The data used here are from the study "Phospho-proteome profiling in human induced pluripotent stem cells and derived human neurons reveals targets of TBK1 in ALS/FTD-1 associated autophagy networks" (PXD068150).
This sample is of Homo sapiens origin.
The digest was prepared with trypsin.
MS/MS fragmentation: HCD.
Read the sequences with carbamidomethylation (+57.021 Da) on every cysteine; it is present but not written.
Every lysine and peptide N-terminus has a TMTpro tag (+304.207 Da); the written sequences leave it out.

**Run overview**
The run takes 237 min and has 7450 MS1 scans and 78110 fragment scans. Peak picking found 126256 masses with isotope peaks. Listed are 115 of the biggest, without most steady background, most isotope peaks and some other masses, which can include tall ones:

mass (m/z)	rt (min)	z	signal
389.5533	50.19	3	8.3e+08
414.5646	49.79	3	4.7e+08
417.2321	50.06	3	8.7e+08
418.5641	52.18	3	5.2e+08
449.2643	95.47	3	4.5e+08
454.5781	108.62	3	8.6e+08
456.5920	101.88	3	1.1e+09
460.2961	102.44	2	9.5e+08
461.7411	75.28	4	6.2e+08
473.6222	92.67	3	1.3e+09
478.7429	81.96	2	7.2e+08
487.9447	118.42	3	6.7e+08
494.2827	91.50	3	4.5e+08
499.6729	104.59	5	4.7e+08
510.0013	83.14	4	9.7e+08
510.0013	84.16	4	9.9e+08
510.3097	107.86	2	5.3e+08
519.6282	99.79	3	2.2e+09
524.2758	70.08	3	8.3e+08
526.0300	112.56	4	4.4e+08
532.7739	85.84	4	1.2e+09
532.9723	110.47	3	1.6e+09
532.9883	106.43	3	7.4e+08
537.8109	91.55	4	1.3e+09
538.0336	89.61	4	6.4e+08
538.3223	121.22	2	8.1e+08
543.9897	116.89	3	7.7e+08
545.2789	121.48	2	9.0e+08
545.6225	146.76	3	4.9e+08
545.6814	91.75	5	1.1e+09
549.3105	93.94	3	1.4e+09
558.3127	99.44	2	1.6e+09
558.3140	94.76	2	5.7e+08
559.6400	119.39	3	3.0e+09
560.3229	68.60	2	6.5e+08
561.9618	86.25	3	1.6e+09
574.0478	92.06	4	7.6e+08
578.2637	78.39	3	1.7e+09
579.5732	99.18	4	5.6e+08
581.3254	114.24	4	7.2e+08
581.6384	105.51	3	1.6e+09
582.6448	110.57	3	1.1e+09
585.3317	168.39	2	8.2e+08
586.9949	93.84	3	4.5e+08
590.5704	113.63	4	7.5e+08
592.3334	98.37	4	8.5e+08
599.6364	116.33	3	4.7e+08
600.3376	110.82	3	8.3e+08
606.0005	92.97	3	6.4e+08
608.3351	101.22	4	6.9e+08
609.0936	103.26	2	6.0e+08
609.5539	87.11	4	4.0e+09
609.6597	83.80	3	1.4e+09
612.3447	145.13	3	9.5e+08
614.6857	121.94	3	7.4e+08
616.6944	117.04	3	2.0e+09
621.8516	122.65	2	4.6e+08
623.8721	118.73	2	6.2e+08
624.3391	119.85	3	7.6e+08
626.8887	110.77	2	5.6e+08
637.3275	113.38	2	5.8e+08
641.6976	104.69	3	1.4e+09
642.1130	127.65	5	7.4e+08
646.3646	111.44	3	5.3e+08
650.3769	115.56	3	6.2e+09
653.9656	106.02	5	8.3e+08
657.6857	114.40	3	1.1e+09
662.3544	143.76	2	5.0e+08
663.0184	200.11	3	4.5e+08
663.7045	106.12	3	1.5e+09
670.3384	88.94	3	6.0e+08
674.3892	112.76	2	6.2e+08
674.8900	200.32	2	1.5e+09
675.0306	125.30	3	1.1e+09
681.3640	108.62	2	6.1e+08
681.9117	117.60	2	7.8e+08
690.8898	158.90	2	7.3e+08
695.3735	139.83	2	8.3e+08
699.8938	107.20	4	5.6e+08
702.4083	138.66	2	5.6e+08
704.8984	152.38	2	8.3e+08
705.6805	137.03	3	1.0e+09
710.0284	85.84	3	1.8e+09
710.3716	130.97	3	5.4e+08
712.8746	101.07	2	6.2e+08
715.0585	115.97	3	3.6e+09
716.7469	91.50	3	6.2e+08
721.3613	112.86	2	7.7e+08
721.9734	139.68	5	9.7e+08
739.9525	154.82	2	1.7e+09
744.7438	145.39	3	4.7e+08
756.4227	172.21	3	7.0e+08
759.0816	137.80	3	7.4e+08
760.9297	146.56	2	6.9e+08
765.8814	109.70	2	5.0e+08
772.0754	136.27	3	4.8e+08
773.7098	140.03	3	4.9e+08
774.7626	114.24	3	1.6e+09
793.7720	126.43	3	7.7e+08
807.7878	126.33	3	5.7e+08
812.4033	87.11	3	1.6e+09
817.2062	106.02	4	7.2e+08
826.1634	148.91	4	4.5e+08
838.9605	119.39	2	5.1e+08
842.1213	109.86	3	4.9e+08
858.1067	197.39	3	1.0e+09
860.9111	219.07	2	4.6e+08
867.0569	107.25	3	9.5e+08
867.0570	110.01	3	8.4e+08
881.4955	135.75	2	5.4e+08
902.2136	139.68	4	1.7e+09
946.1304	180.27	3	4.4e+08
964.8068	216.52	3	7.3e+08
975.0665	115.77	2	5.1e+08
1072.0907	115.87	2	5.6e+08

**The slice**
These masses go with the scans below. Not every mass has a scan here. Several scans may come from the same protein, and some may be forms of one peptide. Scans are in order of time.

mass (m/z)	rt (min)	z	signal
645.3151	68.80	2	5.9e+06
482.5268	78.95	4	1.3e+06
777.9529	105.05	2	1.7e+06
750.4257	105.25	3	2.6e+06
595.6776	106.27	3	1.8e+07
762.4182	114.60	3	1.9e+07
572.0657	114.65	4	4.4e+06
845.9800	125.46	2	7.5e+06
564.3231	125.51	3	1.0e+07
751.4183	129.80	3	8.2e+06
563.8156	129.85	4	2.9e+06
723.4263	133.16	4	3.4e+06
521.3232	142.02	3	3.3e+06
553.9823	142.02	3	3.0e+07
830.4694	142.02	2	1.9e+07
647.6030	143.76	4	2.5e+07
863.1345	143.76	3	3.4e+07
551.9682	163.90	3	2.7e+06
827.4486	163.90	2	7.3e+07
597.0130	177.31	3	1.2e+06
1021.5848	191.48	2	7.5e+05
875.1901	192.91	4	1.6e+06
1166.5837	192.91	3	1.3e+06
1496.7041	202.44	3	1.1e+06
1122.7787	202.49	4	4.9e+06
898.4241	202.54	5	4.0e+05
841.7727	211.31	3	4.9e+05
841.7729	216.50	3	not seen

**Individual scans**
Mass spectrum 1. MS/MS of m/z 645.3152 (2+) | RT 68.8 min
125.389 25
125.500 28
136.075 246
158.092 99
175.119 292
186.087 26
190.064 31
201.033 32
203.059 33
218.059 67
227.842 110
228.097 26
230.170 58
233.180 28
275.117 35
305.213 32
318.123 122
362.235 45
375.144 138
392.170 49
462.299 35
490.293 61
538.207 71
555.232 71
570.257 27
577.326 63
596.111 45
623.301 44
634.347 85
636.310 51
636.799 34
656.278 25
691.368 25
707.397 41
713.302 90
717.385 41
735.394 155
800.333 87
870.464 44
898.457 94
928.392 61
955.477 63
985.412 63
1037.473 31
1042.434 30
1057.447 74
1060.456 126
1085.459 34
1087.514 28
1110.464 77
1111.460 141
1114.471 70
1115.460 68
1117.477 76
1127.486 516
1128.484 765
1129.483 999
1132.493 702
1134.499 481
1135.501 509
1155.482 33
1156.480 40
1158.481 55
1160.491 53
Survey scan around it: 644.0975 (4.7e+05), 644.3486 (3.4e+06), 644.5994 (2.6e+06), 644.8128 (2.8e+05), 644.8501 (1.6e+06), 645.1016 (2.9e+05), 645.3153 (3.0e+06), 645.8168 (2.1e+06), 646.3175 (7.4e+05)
Assignments: 175.119 [y1 +R], 392.170 [y3 +GC], 555.232 [y4 +Y], 656.278 [y5 +T], 713.302 [y6 +G], 800.333 [y7 +S], 928.392 [y8 +Q], 362.235 [b1 +G], 490.293 [b2 +Q], 577.326 [b3 +S], 634.347 [b4 +G], 735.394 [b5 +T], 898.457 [b6 +Y], 955.477 [b7 +G], 158.092 [y1-NH3], 318.123 [y2-NH3], 375.144 [y3-NH3], 538.207 [y4-NH3], 717.385 [b5-H2O], 462.299 [a2], 707.397 [a5], 870.464 [a6], 636.310 [precursor-H2O^2], 636.799 [precursor-NH3^2], 136.075 [imm Y], 305.213 [whole tag]
Best match: GQSGTYGCR, 99%

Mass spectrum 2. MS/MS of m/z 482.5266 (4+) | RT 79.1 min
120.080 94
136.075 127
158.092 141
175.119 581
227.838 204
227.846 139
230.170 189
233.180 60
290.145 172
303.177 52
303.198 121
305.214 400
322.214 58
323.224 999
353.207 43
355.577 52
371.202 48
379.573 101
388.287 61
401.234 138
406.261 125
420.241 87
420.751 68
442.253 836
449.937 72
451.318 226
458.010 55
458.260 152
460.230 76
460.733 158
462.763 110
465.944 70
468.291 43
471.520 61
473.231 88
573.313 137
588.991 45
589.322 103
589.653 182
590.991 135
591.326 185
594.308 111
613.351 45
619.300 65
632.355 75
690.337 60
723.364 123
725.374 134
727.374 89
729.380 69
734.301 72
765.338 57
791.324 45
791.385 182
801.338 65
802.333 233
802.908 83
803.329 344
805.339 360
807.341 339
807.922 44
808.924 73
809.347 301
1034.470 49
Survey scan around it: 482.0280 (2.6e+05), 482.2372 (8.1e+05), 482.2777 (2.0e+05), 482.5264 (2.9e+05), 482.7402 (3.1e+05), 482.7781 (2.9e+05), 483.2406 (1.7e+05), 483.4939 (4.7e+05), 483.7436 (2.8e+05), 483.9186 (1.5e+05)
Assignments: 175.119 [y1 +R], 290.145 [y2 +D], 619.300 [y5 +SLE], 690.337 [y6 +A], 791.385 [y7 +T], 1034.470 [y9 +QD], 379.573 [b4^3], 465.944 [b7^3 +TAS], 158.092 [y1-NH3], 305.214 [whole tag]
Best match: KRQDTASLEDR, 90%

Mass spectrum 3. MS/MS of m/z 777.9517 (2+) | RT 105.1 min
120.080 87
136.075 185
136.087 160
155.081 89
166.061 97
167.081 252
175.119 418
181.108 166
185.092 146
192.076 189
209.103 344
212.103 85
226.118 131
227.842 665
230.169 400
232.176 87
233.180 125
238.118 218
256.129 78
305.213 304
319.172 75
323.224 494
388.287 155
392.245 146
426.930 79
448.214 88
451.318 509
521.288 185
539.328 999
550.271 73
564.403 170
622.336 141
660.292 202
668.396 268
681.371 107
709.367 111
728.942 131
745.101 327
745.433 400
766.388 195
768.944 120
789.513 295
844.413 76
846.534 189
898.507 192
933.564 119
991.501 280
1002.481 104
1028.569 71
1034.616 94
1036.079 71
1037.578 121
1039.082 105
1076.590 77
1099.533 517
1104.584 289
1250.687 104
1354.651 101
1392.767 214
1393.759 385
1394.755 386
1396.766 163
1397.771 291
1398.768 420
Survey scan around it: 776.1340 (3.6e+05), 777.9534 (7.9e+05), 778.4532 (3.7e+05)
Assignments: 451.318 [y1 +K], 564.403 [y2 +I], 789.513 [y4 +PQ], 846.534 [y5 +G], 933.564 [y6 +S], 1034.616 [y7 +T], 392.245 [b1 +S], 521.288 [b2 +E], 622.336 [b3 +T], 709.367 [b4 +S], 766.388 [b5 +G], 991.501 [b7 +PQ], 1104.584 [b8 +I], 681.371 [a4], 1076.590 [a8], 768.944 [precursor-H2O^2], 305.213 [whole tag]
Best match: SETSGPQIK, 99%

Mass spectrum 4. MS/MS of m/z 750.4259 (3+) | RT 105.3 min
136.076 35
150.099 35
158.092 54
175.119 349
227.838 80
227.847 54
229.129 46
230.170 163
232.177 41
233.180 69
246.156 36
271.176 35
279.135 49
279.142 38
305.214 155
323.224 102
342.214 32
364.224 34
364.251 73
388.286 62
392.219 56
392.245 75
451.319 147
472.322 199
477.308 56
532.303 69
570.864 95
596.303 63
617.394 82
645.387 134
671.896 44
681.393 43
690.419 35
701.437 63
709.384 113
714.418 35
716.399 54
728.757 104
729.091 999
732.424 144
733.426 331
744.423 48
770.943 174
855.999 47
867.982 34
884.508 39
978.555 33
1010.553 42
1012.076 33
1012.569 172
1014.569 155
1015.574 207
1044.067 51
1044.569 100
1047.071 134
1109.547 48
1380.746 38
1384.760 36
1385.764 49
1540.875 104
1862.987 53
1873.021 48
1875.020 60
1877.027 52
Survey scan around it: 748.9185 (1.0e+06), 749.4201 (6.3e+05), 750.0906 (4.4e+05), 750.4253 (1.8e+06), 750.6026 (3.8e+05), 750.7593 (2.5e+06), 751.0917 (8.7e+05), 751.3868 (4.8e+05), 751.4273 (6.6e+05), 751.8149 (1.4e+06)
Assignments: 451.319 [y1 +K], 570.864 [y4^2 +EQK], 671.896 [y6^2 +SD], 1540.875 [y8 +PT], 770.943 [y8^2], 855.999 [y10^2 +GL], 392.245 [b1 +S], 596.303 [b3 +M[Oxidation]G], 709.384 [b4 +L], 1109.547 [b8], 532.303 [b3-CH4SO], 645.387 [b4-CH4SO], 364.251 [a1], 681.393 [a4], 729.091 [precursor-CH4SO^3], 744.423 [precursor-H2O^3], 305.214 [whole tag]
Best match: SM[Oxidation]GLPTSDEQKK, 99%

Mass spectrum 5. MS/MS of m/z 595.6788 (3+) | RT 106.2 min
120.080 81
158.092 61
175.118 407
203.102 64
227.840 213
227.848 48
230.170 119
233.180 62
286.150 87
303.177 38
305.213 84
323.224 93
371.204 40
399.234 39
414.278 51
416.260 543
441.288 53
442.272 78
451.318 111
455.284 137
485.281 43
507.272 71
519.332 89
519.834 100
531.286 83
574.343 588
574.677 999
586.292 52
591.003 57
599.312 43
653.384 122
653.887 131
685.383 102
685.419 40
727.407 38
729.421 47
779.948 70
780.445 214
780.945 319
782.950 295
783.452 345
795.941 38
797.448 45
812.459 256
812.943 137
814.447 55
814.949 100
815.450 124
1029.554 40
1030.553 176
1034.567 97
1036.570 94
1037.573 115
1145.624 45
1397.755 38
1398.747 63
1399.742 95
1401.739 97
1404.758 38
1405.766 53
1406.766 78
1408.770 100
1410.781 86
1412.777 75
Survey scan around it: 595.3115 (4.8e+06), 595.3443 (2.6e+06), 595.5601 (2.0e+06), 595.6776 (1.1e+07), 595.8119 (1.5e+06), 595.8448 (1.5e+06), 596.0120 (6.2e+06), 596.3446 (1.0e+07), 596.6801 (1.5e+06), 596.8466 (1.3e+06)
Assignments: 175.118 [y1 +R], 303.177 [y2 +Q], 416.260 [y3 +I], 531.286 [y4 +D], 729.421 [y6 +VV], 455.284 [b3^2 +GKD], 685.383 [b7^2], 158.092 [y1-NH3], 286.150 [y2-NH3], 399.234 [y3-NH3], 812.459 [y7-CH4SO], 1405.766 [y9-H2O], 1406.766 [y9-NH3], 797.448 [b9-NH3^2], 574.343 [precursor-CH4SO^3], 305.213 [whole tag], 574.677 [precursor-CH4SO^3 M+1]
Best match: GKDM[Oxidation]VVDIQR, 99%

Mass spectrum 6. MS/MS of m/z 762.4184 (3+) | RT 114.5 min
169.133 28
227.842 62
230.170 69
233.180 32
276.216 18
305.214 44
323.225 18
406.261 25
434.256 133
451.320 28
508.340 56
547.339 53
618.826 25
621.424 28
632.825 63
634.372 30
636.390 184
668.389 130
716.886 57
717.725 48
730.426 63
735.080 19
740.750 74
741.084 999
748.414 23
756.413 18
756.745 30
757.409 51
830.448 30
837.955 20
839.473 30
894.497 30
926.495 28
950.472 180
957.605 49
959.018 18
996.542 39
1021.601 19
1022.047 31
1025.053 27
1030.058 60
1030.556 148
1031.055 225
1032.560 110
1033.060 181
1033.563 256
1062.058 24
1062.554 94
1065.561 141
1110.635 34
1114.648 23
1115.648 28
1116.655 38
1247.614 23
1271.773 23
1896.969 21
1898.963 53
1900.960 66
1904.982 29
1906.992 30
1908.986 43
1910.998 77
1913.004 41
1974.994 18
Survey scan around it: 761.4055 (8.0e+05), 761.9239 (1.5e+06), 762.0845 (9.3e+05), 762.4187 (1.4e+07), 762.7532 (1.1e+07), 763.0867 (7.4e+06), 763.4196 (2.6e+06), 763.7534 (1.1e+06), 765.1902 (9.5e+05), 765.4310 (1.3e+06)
Assignments: 451.320 [y1 +K], 508.340 [y2 +G], 621.424 [y3 +L], 1021.601 [y7], 668.389 [y10^2 +GTR], 926.495 [y15^2], 434.256 [b1 +E], 547.339 [b2 +I], 634.372 [b3 +S], 748.414 [b4 +N], 950.472 [b6 +SD], 632.825 [b9^2 +GTR], 957.605 [y7-CH4SO], 1271.773 [y10-CH4SO], 636.390 [y10-CH4SO^2], 894.497 [y15-CH4SO^2], 1247.614 [b9-NH3], 406.261 [a1], 741.084 [precursor-CH4SO^3], 756.413 [precursor-H2O^3], 756.745 [precursor-NH3^3], 305.214 [whole tag]
Best match: EISNSDGTRPVGM[Oxidation]LGK, 99%

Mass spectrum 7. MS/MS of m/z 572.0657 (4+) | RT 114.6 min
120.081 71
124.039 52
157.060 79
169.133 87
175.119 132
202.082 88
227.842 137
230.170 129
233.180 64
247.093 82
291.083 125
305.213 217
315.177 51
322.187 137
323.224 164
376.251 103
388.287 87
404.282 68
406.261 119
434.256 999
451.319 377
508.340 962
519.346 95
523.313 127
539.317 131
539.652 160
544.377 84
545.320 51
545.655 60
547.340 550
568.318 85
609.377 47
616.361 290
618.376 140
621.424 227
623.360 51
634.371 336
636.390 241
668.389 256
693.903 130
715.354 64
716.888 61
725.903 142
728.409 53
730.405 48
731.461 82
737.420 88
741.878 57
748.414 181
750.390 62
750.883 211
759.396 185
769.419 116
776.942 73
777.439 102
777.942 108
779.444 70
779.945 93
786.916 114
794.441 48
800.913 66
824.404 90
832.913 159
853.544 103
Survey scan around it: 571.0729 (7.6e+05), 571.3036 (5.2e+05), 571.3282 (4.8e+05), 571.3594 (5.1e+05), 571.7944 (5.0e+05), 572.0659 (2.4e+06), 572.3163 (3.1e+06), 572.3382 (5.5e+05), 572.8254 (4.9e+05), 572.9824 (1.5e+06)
The same neutral mass as scan 6, at another charge and at about the same time. Recurring here: scan 6's b1, b2, b3, b4, y1, y2, y3 and y10^2.
Assignments: 451.319 [y1 +K], 508.340 [y2 +G], 621.424 [y3 +L], 668.389 [y10^2], 725.903 [y11^2 +D], 769.419 [y12^2 +S], 434.256 [b1 +E], 547.340 [b2 +I], 634.371 [b3 +S], 748.414 [b4 +N], 759.396 [b12^2], 832.913 [b13^2 +M[Oxidation]], 636.390 [y10-CH4SO^2], 693.903 [y11-CH4SO^2], 737.420 [y12-CH4SO^2], 616.361 [b3-H2O], 730.405 [b4-H2O], 750.390 [b12-H2O^2], 750.883 [b12-NH3^2], 824.404 [b13-NH3^2], 406.261 [a1], 519.346 [a2], 202.082 [int SN], 315.177 [int GTR], 305.213 [whole tag]
Best match: EISNSDGTRPVGM[Oxidation]LGK, 99%

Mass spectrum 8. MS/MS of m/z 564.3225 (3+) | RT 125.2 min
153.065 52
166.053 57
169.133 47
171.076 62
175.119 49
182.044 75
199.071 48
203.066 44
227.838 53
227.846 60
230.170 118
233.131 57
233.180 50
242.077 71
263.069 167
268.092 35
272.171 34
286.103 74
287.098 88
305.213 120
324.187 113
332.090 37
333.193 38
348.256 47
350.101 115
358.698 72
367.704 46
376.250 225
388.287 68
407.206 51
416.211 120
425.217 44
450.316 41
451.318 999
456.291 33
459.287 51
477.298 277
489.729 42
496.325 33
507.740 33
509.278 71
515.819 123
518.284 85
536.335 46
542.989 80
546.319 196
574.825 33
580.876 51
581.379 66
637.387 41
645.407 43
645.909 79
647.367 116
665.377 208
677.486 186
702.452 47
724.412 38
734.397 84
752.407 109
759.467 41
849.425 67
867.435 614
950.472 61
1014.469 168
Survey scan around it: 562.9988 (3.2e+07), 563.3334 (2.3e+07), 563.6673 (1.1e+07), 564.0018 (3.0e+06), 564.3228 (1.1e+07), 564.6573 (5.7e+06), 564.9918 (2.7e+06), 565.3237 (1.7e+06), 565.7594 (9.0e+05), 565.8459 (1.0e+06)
Assignments: 451.318 [y1 +K], 677.486 [y3 +LL], 376.250 [b1 +A], 477.298 [b2 +T], 665.377 [b4 +ST], 752.407 [b5 +S], 867.435 [b6 +D], 1014.469 [b7 +M[Oxidation]], 459.287 [b2-H2O], 546.319 [b3-H2O], 647.367 [b4-H2O], 734.397 [b5-H2O], 849.425 [b6-H2O], 950.472 [b7-CH4SO], 348.256 [a1], 536.335 [a3], 637.387 [a4], 724.412 [a5], 542.989 [precursor-CH4SO^3], 203.066 [int SD], 263.069 [int DM[Oxidation]], 332.090 [int SDM[Oxidation]-H2O], 350.101 [int SDM[Oxidation]], 305.213 [whole tag]
Best match: ATSTSDM[Oxidation]LLK, 99%

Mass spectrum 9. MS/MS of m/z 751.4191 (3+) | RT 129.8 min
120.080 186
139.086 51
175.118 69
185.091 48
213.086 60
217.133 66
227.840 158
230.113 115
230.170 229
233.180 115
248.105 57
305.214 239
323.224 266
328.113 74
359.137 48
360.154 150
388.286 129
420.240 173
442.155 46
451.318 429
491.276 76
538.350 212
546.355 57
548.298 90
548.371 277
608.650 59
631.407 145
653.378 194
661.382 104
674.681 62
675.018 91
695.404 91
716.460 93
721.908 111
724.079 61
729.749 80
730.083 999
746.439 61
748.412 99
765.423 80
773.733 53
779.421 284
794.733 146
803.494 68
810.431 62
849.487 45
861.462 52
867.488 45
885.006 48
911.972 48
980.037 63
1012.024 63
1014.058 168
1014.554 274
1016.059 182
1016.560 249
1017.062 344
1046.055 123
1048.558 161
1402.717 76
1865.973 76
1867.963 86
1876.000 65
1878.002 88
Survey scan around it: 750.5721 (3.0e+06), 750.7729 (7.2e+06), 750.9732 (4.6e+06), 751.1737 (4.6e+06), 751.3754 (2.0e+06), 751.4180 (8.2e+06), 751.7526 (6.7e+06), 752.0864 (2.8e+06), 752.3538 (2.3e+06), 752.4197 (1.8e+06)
Assignments: 451.318 [y1 +K], 548.371 [y2 +P], 695.404 [y3 +M[Oxidation]], 810.431 [y4 +D], 420.240 [b1 +D], 491.276 [b2 +A], 548.298 [b3 +G], 661.382 [b4 +L], 748.412 [b5 +S], 721.908 [b8^2 +FKD], 779.421 [b9^2 +D], 631.407 [y3-CH4SO], 746.439 [y4-CH4SO], 861.462 [y5-CH4SO], 730.083 [precursor-CH4SO^3], 120.080 [imm F], 305.214 [whole tag]
Best match: DAGLSFKDDM[Oxidation]PK, 99%

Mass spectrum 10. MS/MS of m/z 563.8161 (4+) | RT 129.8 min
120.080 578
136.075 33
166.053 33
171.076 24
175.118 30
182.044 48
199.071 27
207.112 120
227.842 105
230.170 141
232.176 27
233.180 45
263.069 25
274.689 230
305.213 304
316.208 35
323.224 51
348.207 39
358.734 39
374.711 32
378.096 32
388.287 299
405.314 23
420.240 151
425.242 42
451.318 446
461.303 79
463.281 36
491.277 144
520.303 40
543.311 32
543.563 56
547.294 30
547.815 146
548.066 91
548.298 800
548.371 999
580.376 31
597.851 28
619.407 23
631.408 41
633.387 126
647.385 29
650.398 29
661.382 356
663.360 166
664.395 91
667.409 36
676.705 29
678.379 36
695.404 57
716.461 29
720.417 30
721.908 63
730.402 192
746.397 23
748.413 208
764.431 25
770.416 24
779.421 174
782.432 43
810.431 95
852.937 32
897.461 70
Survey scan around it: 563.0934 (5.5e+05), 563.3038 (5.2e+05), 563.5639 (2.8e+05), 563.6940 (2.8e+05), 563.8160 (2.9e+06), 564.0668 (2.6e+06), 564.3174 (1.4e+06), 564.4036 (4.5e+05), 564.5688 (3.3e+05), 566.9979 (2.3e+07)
The same neutral mass as scan 9, in a different charge state and at about the same time. The peaks in common include scan 9's b4, b5, b8^2, b9^2, y1, y2, y3 and y4.
Assignments: 451.318 [y1 +K], 548.371 [y2 +P], 274.689 [y2^2], 695.404 [y3 +M[Oxidation]], 348.207 [y3^2], 810.431 [y4 +D], 420.240 [b1 +D], 491.277 [b2 +A], 548.298 [b3 +G], 661.382 [b4 +L], 748.413 [b5 +S], 664.395 [b7^2 +FK], 721.908 [b8^2 +D], 779.421 [b9^2 +D], 852.937 [b10^2 +M[Oxidation]], 631.408 [y3-CH4SO], 678.379 [y3-NH3], 316.208 [y3-CH4SO^2], 730.402 [b5-H2O], 770.416 [b9-H2O^2], 463.281 [a2], 520.303 [a3], 633.387 [a4], 720.417 [a5], 547.815 [precursor-CH4SO^4], 263.069 [int DM[Oxidation]], 378.096 [int DDM[Oxidation]], 580.376 [int FK], 663.360 [int KDD], 667.409 [int SFK], 782.432 [int SFKD], 120.080 [imm F], 305.213 [whole tag], 548.066 [precursor-CH4SO^4 M+1]
Best match: DAGLSFKDDM[Oxidation]PK, 99%

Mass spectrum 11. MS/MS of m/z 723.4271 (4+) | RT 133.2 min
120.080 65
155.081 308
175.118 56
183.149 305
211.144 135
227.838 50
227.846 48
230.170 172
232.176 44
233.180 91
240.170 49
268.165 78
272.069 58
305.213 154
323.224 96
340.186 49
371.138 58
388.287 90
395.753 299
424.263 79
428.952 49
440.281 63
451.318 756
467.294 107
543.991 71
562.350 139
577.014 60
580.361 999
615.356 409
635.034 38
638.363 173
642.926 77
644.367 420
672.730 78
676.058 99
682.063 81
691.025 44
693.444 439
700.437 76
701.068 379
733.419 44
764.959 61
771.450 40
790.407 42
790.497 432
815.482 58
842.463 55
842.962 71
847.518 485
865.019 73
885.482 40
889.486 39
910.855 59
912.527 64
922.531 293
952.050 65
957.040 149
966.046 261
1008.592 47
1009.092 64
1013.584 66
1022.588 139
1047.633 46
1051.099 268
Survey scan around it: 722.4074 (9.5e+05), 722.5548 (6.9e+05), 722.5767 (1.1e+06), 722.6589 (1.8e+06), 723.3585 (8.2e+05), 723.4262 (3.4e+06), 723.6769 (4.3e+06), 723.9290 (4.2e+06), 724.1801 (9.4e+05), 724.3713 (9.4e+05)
Assignments: 451.318 [y1 +K], 580.361 [y2 +E], 693.444 [y3 +L], 790.497 [y4 +P], 395.753 [y4^2], 847.518 [y5 +G], 424.263 [y5^2], 1047.633 [y7 +SL], 642.926 [b3^2 +KKD], 428.952 [b3^3], 700.437 [b4^2 +D], 467.294 [b4^3], 764.959 [b5^2 +E], 815.482 [b6^2 +T], 543.991 [b6^3], 865.019 [b7^2 +V], 577.014 [b7^3], 922.531 [b8^2 +D], 615.356 [b8^3], 966.046 [b9^2 +S], 644.367 [b9^3], 1022.588 [b10^2 +L], 682.063 [b10^3], 1051.099 [b11^2 +G], 701.068 [b11^3], 733.419 [b12^3 +P], 562.350 [y2-H2O], 957.040 [b9-H2O^2], 1013.584 [b10-H2O^2], 155.081 [int GP], 183.149 [int PL-CO], 211.144 [int PL], 268.165 [int LGP], 340.186 [int PLE], 305.213 [whole tag]
Best match: KKDDETVDSLGPLEK, 99%

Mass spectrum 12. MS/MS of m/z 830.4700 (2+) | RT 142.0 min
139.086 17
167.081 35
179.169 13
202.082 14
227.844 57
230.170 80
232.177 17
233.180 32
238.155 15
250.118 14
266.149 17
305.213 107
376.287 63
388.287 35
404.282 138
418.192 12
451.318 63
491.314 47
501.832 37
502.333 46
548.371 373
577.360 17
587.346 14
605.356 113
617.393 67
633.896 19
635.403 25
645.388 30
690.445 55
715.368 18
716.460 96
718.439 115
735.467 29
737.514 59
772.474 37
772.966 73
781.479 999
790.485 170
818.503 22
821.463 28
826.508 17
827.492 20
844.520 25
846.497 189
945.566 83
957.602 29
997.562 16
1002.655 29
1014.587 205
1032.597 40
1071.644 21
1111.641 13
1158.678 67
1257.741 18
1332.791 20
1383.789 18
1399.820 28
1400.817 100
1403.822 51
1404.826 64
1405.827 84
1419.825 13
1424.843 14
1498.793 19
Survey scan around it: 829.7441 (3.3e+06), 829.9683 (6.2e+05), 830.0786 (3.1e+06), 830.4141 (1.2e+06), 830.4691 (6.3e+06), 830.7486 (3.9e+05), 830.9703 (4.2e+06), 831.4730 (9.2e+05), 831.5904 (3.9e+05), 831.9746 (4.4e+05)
Assignments: 451.318 [y1 +K], 548.371 [y2 +P], 715.368 [y3 +S[Phospho]], 404.282 [b1 +V], 491.314 [b2 +S], 605.356 [b3 +N], 718.439 [b4 +L], 846.497 [b5 +Q], 945.566 [b6 +V], 617.393 [y3-H3PO4], 716.460 [y4-H3PO4], 844.520 [y5-H3PO4], 957.602 [y6-H3PO4], 1071.644 [y7-H3PO4], 1158.678 [y8-H3PO4], 587.346 [b3-H2O], 1014.587 [b7-H3PO4], 1111.641 [b8-H3PO4], 376.287 [a1], 577.360 [a3], 690.445 [a4], 818.503 [a5], 781.479 [precursor-H3PO4^2], 821.463 [precursor-H2O^2], 202.082 [int SN], 305.213 [whole tag]
Best match: VSNLQVS[Phospho]PK, 99%

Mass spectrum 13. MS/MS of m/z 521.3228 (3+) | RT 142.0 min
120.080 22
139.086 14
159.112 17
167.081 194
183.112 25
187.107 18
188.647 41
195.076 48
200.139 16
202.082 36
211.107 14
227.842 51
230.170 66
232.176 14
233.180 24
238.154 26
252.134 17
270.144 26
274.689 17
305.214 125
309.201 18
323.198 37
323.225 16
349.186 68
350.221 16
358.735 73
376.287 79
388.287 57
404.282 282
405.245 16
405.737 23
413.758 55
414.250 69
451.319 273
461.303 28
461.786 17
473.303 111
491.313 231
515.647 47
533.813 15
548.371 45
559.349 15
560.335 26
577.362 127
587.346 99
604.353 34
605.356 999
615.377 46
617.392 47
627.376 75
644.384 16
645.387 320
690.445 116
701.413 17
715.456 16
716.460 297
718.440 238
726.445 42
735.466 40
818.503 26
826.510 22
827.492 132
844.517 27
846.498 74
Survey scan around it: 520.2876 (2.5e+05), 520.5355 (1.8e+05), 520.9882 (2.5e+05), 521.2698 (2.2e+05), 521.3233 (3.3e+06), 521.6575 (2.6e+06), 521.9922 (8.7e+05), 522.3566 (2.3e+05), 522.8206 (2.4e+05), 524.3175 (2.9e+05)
Relative to scan 12, the neutral mass is about 97.98 Da lighter. The peaks in common include scan 12's b1, b2, b3, b4, b5, y1 and y2. Moved by the same mass: scan 12's y3 to 617.392.
Assignments: 451.319 [y1 +K], 548.371 [y2 +P], 274.689 [y2^2], 617.392 [y3 +S[Dehydrated]], 309.201 [y3^2], 716.460 [y4 +V], 358.735 [y4^2], 844.517 [y5 +Q], 404.282 [b1 +V], 491.313 [b2 +S], 605.356 [b3 +N], 718.440 [b4 +L], 846.498 [b5 +Q], 350.221 [y4-NH3^2], 826.510 [y5-H2O], 827.492 [y5-NH3], 413.758 [y5-H2O^2], 414.250 [y5-NH3^2], 473.303 [b2-H2O], 587.346 [b3-H2O], 701.413 [b4-NH3], 376.287 [a1], 577.362 [a3], 690.445 [a4], 818.503 [a5], 515.647 [precursor-NH3^3], 139.086 [int S[Dehydrated]P-CO], 167.081 [int S[Dehydrated]P], 202.082 [int SN], 305.214 [whole tag]
Best match: VSNLQVS[Dehydrated]PK, 90%

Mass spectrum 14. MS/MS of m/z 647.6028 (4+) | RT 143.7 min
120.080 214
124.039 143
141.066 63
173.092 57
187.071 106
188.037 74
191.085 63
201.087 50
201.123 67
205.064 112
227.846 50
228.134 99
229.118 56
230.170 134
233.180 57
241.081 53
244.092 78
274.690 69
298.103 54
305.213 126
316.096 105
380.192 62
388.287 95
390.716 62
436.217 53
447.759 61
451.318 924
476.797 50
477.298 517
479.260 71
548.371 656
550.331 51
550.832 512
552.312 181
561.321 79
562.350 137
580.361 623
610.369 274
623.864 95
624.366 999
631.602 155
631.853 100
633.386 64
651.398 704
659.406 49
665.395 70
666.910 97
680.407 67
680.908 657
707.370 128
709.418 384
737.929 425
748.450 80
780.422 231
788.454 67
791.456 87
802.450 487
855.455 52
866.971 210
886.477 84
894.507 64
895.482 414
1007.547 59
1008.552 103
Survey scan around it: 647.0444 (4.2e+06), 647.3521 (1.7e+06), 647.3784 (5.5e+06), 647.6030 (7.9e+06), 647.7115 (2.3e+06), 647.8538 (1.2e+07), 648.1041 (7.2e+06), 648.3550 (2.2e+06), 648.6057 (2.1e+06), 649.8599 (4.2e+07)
Assignments: 451.318 [y1 +K], 580.361 [y2 +E], 651.398 [y3 +A], 855.455 [y5 +GM[Oxidation]], 477.298 [b3^2 +KTD], 550.832 [b4^2 +F], 624.366 [b5^2 +F], 680.908 [b6^2 +I], 709.418 [b7^2 +G], 737.929 [b8^2 +G], 802.450 [b9^2 +E], 866.971 [b10^2 +E], 895.482 [b11^2 +G], 562.350 [y2-H2O], 633.386 [y3-H2O], 780.422 [y4-H2O], 390.716 [y4-H2O^2], 791.456 [y5-CH4SO], 886.477 [b11-H2O^2], 631.602 [precursor-CH4SO^4], 173.092 [int AE-CO], 187.071 [int GE], 201.087 [int AE], 205.064 [int GM[Oxidation]], 228.134 [int IGG], 244.092 [int GGE], 120.080 [imm F], 305.213 [whole tag], 631.853 [precursor-CH4SO^4 M+1]
Best match: KTDFFIGGEEGM[Oxidation]AEK, 99%

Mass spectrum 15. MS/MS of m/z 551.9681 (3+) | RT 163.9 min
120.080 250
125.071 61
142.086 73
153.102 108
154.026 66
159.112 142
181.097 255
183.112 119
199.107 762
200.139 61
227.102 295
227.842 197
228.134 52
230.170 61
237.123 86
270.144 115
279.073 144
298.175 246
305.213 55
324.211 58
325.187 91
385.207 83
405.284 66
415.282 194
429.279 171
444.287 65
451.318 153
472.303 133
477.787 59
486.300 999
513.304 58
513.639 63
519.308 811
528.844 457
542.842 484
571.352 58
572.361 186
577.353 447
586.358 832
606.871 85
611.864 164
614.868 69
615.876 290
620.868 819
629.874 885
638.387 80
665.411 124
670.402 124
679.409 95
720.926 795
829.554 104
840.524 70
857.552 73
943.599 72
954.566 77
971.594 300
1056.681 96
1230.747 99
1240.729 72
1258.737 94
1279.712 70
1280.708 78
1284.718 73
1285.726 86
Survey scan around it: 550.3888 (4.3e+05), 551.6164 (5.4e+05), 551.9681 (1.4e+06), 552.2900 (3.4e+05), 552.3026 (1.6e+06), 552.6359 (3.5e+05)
Assignments: 324.211 [b3^2 +RVS], 857.552 [b5 +PL], 429.279 [b5^2], 971.594 [b6 +N], 486.300 [b6^2], 542.842 [b7^2 +L], 586.358 [b8^2 +S], 1258.737 [b9 +S], 629.874 [b9^2], 679.409 [b10^2 +V], 199.107 [y2-H3PO4], 279.073 [y2-H2O], 298.175 [y3-H3PO4], 385.207 [y4-H3PO4], 840.524 [b5-NH3], 954.566 [b6-NH3], 477.787 [b6-NH3^2], 577.353 [b8-H2O^2], 1240.729 [b9-H2O], 620.868 [b9-H2O^2], 670.402 [b10-H2O^2], 720.926 [b11-H3PO4^2], 829.554 [a5], 943.599 [a6], 1230.747 [a9], 519.308 [precursor-H3PO4^3], 200.139 [int LN-CO], 228.134 [int LN], 325.187 [int PLN], 305.213 [whole tag]
Best match: RVSPLNLSSVT[Phospho]P, 99%

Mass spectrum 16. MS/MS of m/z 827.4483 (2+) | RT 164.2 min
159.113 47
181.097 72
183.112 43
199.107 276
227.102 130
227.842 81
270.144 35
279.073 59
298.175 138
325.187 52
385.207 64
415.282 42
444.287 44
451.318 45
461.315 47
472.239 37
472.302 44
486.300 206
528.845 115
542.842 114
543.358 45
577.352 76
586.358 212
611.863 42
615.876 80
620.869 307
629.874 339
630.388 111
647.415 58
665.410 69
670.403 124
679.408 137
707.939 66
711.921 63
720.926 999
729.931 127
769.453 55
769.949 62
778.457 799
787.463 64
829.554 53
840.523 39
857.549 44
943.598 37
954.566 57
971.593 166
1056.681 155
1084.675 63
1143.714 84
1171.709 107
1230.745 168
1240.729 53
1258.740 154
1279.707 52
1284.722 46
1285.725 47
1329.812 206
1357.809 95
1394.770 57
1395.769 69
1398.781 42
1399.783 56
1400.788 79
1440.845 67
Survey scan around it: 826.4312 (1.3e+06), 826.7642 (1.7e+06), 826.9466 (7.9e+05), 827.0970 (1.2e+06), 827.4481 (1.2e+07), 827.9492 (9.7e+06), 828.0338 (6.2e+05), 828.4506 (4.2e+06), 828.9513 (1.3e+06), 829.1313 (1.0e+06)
The same neutral mass as scan 15, at another charge and at about the same time. The peaks in common include that scan's b5, b6, b6^2, b7^2, b8^2, b9, b9^2 and b10^2.
Assignments: 461.315 [b1 +R], 647.415 [b3 +VS], 857.549 [b5 +PL], 971.593 [b6 +N], 486.300 [b6^2], 1084.675 [b7 +L], 542.842 [b7^2], 1171.709 [b8 +S], 586.358 [b8^2], 1258.740 [b9 +S], 629.874 [b9^2], 1357.809 [b10 +V], 679.408 [b10^2], 199.107 [y2-H3PO4], 279.073 [y2-H2O], 298.175 [y3-H3PO4], 385.207 [y4-H3PO4], 472.239 [y5-H3PO4], 543.358 [b2-NH3], 630.388 [b3-NH3], 840.523 [b5-NH3], 954.566 [b6-NH3], 577.352 [b8-H2O^2], 1240.729 [b9-H2O], 620.869 [b9-H2O^2], 670.403 [b10-H2O^2], 1440.845 [b11-H3PO4], 720.926 [b11-H3PO4^2], 829.554 [a5], 943.598 [a6], 1056.681 [a7], 1143.714 [a8], 1230.745 [a9], 1329.812 [a10], 778.457 [precursor-H3PO4^2], 325.187 [int PLN]
Best match: RVSPLNLSSVT[Phospho]P, 99%

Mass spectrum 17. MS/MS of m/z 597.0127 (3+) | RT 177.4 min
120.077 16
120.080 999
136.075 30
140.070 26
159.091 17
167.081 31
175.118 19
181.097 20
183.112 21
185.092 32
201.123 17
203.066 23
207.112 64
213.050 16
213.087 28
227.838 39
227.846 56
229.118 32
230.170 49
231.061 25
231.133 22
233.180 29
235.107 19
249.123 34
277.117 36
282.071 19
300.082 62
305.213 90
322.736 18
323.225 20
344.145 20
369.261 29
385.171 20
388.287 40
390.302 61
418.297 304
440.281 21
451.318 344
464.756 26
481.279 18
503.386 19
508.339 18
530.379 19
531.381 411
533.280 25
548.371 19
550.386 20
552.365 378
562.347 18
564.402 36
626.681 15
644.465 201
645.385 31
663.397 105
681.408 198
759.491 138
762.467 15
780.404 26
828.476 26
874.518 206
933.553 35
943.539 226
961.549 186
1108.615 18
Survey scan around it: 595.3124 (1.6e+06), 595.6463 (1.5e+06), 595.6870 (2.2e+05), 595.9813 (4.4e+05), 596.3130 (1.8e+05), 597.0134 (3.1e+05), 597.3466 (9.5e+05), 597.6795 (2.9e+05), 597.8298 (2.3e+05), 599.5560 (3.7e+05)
Assignments: 451.318 [y1 +K], 552.365 [y2 +T], 681.408 [y3 +E], 828.476 [y4 +F], 418.297 [b1 +L], 531.381 [b2 +L], 644.465 [b3 +L], 759.491 [b4 +D], 874.518 [b5 +D], 961.549 [b6 +S], 1108.615 [b7 +F], 663.397 [y3-H2O], 943.539 [b6-H2O], 390.302 [a1], 503.386 [a2], 933.553 [a6], 201.123 [int LD-CO], 203.066 [int DS], 207.112 [int SF-CO], 229.118 [int LD], 231.061 [int DD], 235.107 [int SF], 249.123 [int FE-CO], 277.117 [int FE], 344.145 [int LDD], 120.080 [imm F], 305.213 [whole tag]
Best match: LLLDDSFETK, 99%

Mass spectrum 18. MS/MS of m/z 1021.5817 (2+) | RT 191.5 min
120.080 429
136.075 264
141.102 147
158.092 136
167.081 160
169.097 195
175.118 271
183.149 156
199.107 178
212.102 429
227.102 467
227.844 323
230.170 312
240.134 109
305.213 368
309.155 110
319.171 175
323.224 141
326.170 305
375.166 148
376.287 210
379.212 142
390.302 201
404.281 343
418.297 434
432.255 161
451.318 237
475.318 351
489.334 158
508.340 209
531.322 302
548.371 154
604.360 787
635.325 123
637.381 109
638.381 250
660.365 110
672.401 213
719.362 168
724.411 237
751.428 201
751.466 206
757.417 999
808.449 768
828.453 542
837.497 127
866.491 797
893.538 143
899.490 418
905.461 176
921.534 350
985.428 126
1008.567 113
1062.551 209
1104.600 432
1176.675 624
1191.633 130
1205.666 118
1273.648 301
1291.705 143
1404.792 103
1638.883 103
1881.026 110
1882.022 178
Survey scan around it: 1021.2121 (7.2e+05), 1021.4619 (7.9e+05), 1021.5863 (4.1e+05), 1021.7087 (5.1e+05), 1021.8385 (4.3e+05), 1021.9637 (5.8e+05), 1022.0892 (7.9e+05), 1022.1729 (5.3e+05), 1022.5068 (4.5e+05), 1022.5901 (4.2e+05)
Assignments: 451.318 [y1 +K], 508.340 [y2 +G], 637.381 [y3 +E], 724.411 [y4 +S], 837.497 [y5 +L], 1176.675 [y8 +PLE], 1291.705 [y9 +D], 1404.792 [y10 +L], 1638.883 [y12 +AY], 404.281 [b1 +V], 475.318 [b2 +A], 638.381 [b3 +Y], 751.466 [b4 +L], 866.491 [b5 +D], 1205.666 [b8 +PLE], 376.287 [a1], 326.170 [int LDP], 136.075 [imm Y], 305.213 [whole tag]
Best match: VAYLDPLELSEGK, 90%

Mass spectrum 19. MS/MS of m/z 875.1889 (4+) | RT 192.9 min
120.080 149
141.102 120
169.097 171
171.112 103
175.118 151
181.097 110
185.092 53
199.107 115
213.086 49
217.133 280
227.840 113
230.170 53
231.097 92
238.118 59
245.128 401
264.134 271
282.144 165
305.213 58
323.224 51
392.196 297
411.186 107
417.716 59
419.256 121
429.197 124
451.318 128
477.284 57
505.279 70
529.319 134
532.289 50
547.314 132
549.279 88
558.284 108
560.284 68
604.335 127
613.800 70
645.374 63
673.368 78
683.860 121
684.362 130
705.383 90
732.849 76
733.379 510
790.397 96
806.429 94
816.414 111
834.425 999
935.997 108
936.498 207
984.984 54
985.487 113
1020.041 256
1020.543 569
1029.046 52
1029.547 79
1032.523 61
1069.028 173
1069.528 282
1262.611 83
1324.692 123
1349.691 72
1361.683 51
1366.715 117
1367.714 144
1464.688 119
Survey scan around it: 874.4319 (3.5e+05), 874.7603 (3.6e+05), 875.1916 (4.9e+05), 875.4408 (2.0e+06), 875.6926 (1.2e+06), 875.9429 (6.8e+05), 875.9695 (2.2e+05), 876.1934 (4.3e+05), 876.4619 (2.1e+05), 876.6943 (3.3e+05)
Assignments: 175.118 [y1 +R], 529.319 [y4 +PTR], 1464.688 [y13], 732.849 [y13^2], 984.984 [y17^2], 1069.028 [y19^2 +PA], 419.256 [b1 +N], 547.314 [b2 +Q], 604.335 [b3 +G], 733.379 [b4 +E], 834.425 [b5 +T], 1032.523 [b7 +PT], 1262.611 [b9 +TE], 1361.683 [b10 +V], 1366.715 [y13-H3PO4], 683.860 [y13-H3PO4^2], 935.997 [y17-H3PO4^2], 1020.041 [y19-H3PO4^2], 816.414 [b5-H2O], 705.383 [a4], 806.429 [a5], 392.196 [int PFF], 429.197 [int ETPT], 505.279 [int PFFL], 560.284 [int PAPFF], 673.368 [int PAPFFL], 120.080 [imm F], 305.213 [whole tag], 684.362 [y13-H3PO4^2 M+1], 936.498 [y17-H3PO4^2 M+1], 985.487 [y17^2 M+1], 1020.543 [y19-H3PO4^2 M+1], 1069.528 [y19^2 M+1], 1367.714 [y13-H3PO4 M+1]
Best match: NQGETPTTEVPAPFFLPASLSANNT[Phospho]PTRR, 50%; alternatively NQGETPTTEVPAPFFLPAS[Phospho]LSANNTPTRR, 20%; alternatively NQGETPTTEVPAPFFLPASLS[Phospho]ANNTPTRR, 20%

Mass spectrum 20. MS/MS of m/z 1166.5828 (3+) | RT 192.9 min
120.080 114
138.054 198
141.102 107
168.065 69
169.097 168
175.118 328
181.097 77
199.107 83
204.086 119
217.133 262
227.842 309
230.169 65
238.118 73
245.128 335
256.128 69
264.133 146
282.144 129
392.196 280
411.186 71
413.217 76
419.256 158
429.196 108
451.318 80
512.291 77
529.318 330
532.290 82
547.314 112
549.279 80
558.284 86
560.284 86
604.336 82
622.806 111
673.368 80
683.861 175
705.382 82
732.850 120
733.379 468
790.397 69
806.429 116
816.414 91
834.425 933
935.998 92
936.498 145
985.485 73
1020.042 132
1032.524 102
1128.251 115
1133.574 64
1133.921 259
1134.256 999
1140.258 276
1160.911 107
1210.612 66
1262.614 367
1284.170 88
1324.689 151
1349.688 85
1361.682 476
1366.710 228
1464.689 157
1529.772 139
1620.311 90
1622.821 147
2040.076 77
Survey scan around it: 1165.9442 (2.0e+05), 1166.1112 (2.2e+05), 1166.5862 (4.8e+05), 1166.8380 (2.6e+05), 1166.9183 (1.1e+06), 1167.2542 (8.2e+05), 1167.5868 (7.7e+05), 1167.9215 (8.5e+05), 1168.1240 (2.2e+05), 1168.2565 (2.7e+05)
Assignments: 175.118 [y1 +R], 529.318 [y4 +PTR], 1464.689 [y13], 732.850 [y13^2], 419.256 [b1 +N], 547.314 [b2 +Q], 604.336 [b3 +G], 733.379 [b4 +E], 834.425 [b5 +T], 1032.524 [b7 +PT], 1133.574 [b8 +T], 1262.614 [b9 +E], 1361.682 [b10 +V], 1529.772 [b12 +PA], 512.291 [y4-NH3], 1366.710 [y13-H3PO4], 683.861 [y13-H3PO4^2], 935.998 [y17-H3PO4^2], 1020.042 [y19-H3PO4^2], 816.414 [b5-H2O], 705.382 [a4], 806.429 [a5], 1133.921 [precursor-H3PO4^3], 1160.911 [precursor-NH3^3], 141.102 [int PA-CO], 169.097 [int PA], 181.097 [int TP-H2O], 199.107 [int TP], 217.133 [int PF-CO], 238.118 [int PAS-H2O], 245.128 [int PF], 256.128 [int PAS], 392.196 [int PFF], 413.217 [int PAPF], 429.196 [int ETPT], 560.284 [int PAPFF], 673.368 [int PAPFFL], 120.080 [imm F], 936.498 [y17-H3PO4^2 M+1], 1134.256 [precursor-H3PO4^3 M+1]
Best match: NQGETPTTEVPAPFFLPASLSANNT[Phospho]PTRR, 55%; alternatively NQGETPTTEVPAPFFLPASLS[Phospho]ANNTPTRR, 20%; alternatively NQGETPTTEVPAPFFLPAS[Phospho]LSANNTPTRR, 15%

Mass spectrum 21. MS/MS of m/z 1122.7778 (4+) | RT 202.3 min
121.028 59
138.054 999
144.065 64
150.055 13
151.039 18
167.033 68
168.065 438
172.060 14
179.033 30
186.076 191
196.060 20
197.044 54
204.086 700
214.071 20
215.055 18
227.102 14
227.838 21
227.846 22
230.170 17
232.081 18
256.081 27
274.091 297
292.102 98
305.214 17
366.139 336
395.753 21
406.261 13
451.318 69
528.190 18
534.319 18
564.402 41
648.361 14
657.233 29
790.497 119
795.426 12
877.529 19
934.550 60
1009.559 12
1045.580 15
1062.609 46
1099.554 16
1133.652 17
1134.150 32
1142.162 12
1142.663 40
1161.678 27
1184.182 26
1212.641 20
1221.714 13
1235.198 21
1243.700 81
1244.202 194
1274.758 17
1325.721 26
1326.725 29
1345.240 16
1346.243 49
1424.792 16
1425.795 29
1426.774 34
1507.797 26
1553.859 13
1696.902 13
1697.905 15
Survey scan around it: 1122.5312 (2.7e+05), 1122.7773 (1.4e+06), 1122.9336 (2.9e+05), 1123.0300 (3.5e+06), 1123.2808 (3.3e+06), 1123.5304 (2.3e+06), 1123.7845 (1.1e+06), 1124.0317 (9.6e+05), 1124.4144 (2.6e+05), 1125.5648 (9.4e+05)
Assignments: 451.318 [y1 +K], 564.402 [y2 +L], 790.497 [y4 +PE], 395.753 [y4^2], 877.529 [y5 +S], 934.550 [y6 +G], 1062.609 [y7 +Q], 1161.678 [y8 +V], 1274.758 [y9 +L], 406.261 [b1 +T], 534.319 [b2 +Q], 648.361 [b3 +N], 795.426 [b4 +F], 1009.559 [b6 +TL], 1221.714 [b8 +LV], 1045.580 [y7-NH3], 138.054 [HexNAc fragment], 144.065 [HexNAc fragment], 168.065 [HexNAc-2H2O], 186.076 [HexNAc-H2O], 204.086 [HexNAc], 274.091 [NeuAc-H2O], 292.102 [NeuAc], 366.139 [HexHexNAc], 528.190 [Hex2HexNAc], 657.233 [HexHexNAcNeuAc], 1142.162 [Y0^2], 1243.700 [Y1^2], 1345.240 [Y2^2], 227.102 [int PE], 305.214 [whole tag], 1244.202 [Y1^2 M+1]
Best match: TQN[Glycan:HexNAc4Hex5NeuAc2]FTLLVQGSPELK, 90%

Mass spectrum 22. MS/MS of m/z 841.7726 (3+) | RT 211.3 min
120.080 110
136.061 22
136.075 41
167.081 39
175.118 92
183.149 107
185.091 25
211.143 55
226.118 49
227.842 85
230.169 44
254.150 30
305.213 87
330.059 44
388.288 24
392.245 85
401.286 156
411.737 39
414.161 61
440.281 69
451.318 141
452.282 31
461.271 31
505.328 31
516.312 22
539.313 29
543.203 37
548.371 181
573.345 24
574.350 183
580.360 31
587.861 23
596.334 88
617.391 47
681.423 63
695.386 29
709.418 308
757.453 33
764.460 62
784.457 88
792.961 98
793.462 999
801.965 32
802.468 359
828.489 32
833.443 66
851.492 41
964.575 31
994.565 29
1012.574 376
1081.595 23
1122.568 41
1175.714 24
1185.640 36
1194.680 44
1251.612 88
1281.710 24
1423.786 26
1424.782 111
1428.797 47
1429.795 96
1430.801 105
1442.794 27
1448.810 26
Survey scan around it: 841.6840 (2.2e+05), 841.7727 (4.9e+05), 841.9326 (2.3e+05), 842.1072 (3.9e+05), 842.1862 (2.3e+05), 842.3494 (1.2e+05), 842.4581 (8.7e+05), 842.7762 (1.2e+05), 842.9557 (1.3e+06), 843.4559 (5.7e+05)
Assignments: 451.318 [y1 +K], 548.371 [y2 +P], 452.282 [b1 +F], 539.313 [b2 +S], 596.334 [b3 +G], 709.418 [b4 +L], 1122.568 [b8], 1251.612 [b9 +E], 617.391 [y3-H3PO4], 764.460 [y4-H3PO4], 851.492 [y5-H3PO4], 964.575 [y6-H3PO4], 587.861 [y8-H3PO4^2], 681.423 [a4], 414.161 [int PSND], 461.271 [int ILSF], 543.203 [int PSNDE], 120.080 [imm F], 305.213 [whole tag]
Best match: FSGLPSNDEPILSFS[Phospho]PK, 98%

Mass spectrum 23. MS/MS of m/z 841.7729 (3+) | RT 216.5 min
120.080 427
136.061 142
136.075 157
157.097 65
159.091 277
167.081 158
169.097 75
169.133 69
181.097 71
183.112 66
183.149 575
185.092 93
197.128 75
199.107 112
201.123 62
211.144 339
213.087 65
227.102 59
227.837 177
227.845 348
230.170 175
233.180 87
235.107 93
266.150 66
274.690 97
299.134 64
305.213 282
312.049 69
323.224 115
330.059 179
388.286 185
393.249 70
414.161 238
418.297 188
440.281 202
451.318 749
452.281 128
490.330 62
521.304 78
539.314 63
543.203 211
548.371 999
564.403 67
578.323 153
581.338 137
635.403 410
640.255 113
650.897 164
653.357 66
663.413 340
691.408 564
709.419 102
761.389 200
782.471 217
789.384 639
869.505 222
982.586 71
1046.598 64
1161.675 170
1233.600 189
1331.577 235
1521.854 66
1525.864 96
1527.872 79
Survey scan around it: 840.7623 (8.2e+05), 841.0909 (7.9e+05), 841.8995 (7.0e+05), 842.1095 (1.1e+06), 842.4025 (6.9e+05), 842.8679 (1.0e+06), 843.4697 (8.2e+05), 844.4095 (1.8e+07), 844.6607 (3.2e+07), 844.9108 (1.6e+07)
Same precursor as scan 22, but 5 min later. A modification may sit on another residue here, which would move the fragments between the two sites. The peaks in common include scan 22's b1, y1 and y2.
Assignments: 451.318 [y1 +K], 548.371 [y2 +P], 274.690 [y2^2], 635.403 [y3 +S], 782.471 [y4 +F], 869.505 [y5 +S], 982.586 [y6 +L], 452.281 [b1 +F], 789.384 [b4 +S[Phospho]GL], 1331.577 [b9], 521.304 [b2-H3PO4], 578.323 [b3-H3PO4], 691.408 [b4-H3PO4], 1233.600 [b9-H3PO4], 761.389 [a4], 157.097 [int PS-CO], 167.081 [int PS-H2O], 183.112 [int LS-H2O], 183.149 [int LP-CO], 185.092 [int PS], 199.107 [int EP-CO], 201.123 [int LS], 211.144 [int LP], 227.102 [int EP], 235.107 [int SF], 299.134 [int PSN], 414.161 [int PSND], 543.203 [int PSNDE], 640.255 [int PSNDEP], 120.080 [imm F], 305.213 [whole tag]
Best match: FS[Phospho]GLPSNDEPILSFSPK, 98%

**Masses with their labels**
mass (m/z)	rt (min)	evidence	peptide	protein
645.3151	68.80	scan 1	GQSGTYGCR	BCAM
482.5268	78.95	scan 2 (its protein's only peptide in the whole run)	KRQDTASLEDR	DPF1 (rests on one peptide)
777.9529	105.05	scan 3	SETSGPQIK	NUDC
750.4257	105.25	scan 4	SM[Oxidation]GLPTSDEQKK	NUDC
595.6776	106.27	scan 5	GKDM[Oxidation]VVDIQR	NUDC
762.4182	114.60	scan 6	EISNSDGTRPVGM[Oxidation]LGK	RBM22
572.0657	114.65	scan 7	EISNSDGTRPVGM[Oxidation]LGK	RBM22
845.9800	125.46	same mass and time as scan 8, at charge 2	ATSTSDM[Oxidation]LLK	RBM22
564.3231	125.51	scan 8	ATSTSDM[Oxidation]LLK	RBM22
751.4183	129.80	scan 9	DAGLSFKDDM[Oxidation]PK	RBM22
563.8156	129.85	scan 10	DAGLSFKDDM[Oxidation]PK	RBM22
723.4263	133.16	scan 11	KKDDETVDSLGPLEK	CDC23
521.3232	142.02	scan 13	VSNLQVS[Dehydrated]PK	PIK3C2A
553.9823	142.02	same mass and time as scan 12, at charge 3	VSNLQVS[Phospho]PK	PIK3C2A
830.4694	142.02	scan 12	VSNLQVS[Phospho]PK	PIK3C2A
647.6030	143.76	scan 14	KTDFFIGGEEGM[Oxidation]AEK	NUDC
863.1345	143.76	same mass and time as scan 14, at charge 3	KTDFFIGGEEGM[Oxidation]AEK	NUDC
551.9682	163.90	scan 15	RVSPLNLSSVT[Phospho]P	CDC23
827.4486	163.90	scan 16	RVSPLNLSSVT[Phospho]P	CDC23
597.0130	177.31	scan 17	LLLDDSFETK	PIK3C2A
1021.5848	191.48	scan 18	VAYLDPLELSEGK	BCAM
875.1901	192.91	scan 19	NQGETPTTEVPAPFFLPASLSANNT[Phospho]PTRR (site uncertain)	CDC23
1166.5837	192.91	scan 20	NQGETPTTEVPAPFFLPASLSANNT[Phospho]PTRR (site uncertain)	CDC23
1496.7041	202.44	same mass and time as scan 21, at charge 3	TQN[Glycan:HexNAc4Hex5NeuAc2]FTLLVQGSPELK	BCAM
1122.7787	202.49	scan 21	TQN[Glycan:HexNAc4Hex5NeuAc2]FTLLVQGSPELK	BCAM
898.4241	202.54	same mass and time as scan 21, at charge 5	TQN[Glycan:HexNAc4Hex5NeuAc2]FTLLVQGSPELK	BCAM
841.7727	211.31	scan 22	FSGLPSNDEPILSFS[Phospho]PK	PIK3C2A
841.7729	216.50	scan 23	FS[Phospho]GLPSNDEPILSFSPK	PIK3C2A

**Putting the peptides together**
- Scans 1, 18 and 21: 3 peptides of Basal cell adhesion molecule (BCAM, P50895). These scans cover residues 330-338, 358-370 and 437-451 of its 628 residues.
- Scans 3, 4, 5 and 14: 4 peptides of Nuclear migration protein nudC (NUDC, Q9Y266). These scans cover residues 39-53, 97-105, 195-204 and 298-309 of its 331 residues.
- Scans 6, 7, 8, 9 and 10: 3 peptides of Pre-mRNA-splicing factor RBM22 (RBM22, Q9NW64). These scans cover residues 98-109 and 124-149 of its 420 residues.
- Scans 11, 15, 16, 19 and 20: 3 peptides of Cell division cycle protein 23 homolog (CDC23, Q9UJX2). These scans cover residues 129-143 and 558-597 of its 597 residues.
- Scans 12, 13, 17, 22 and 23: 3 peptides of Phosphatidylinositol 4-phosphate 3-kinase C2 domain-containing subunit alpha (PIK3C2A, O00443). These scans cover residues 103-112, 253-261 and 1398-1414 of its 1686 residues.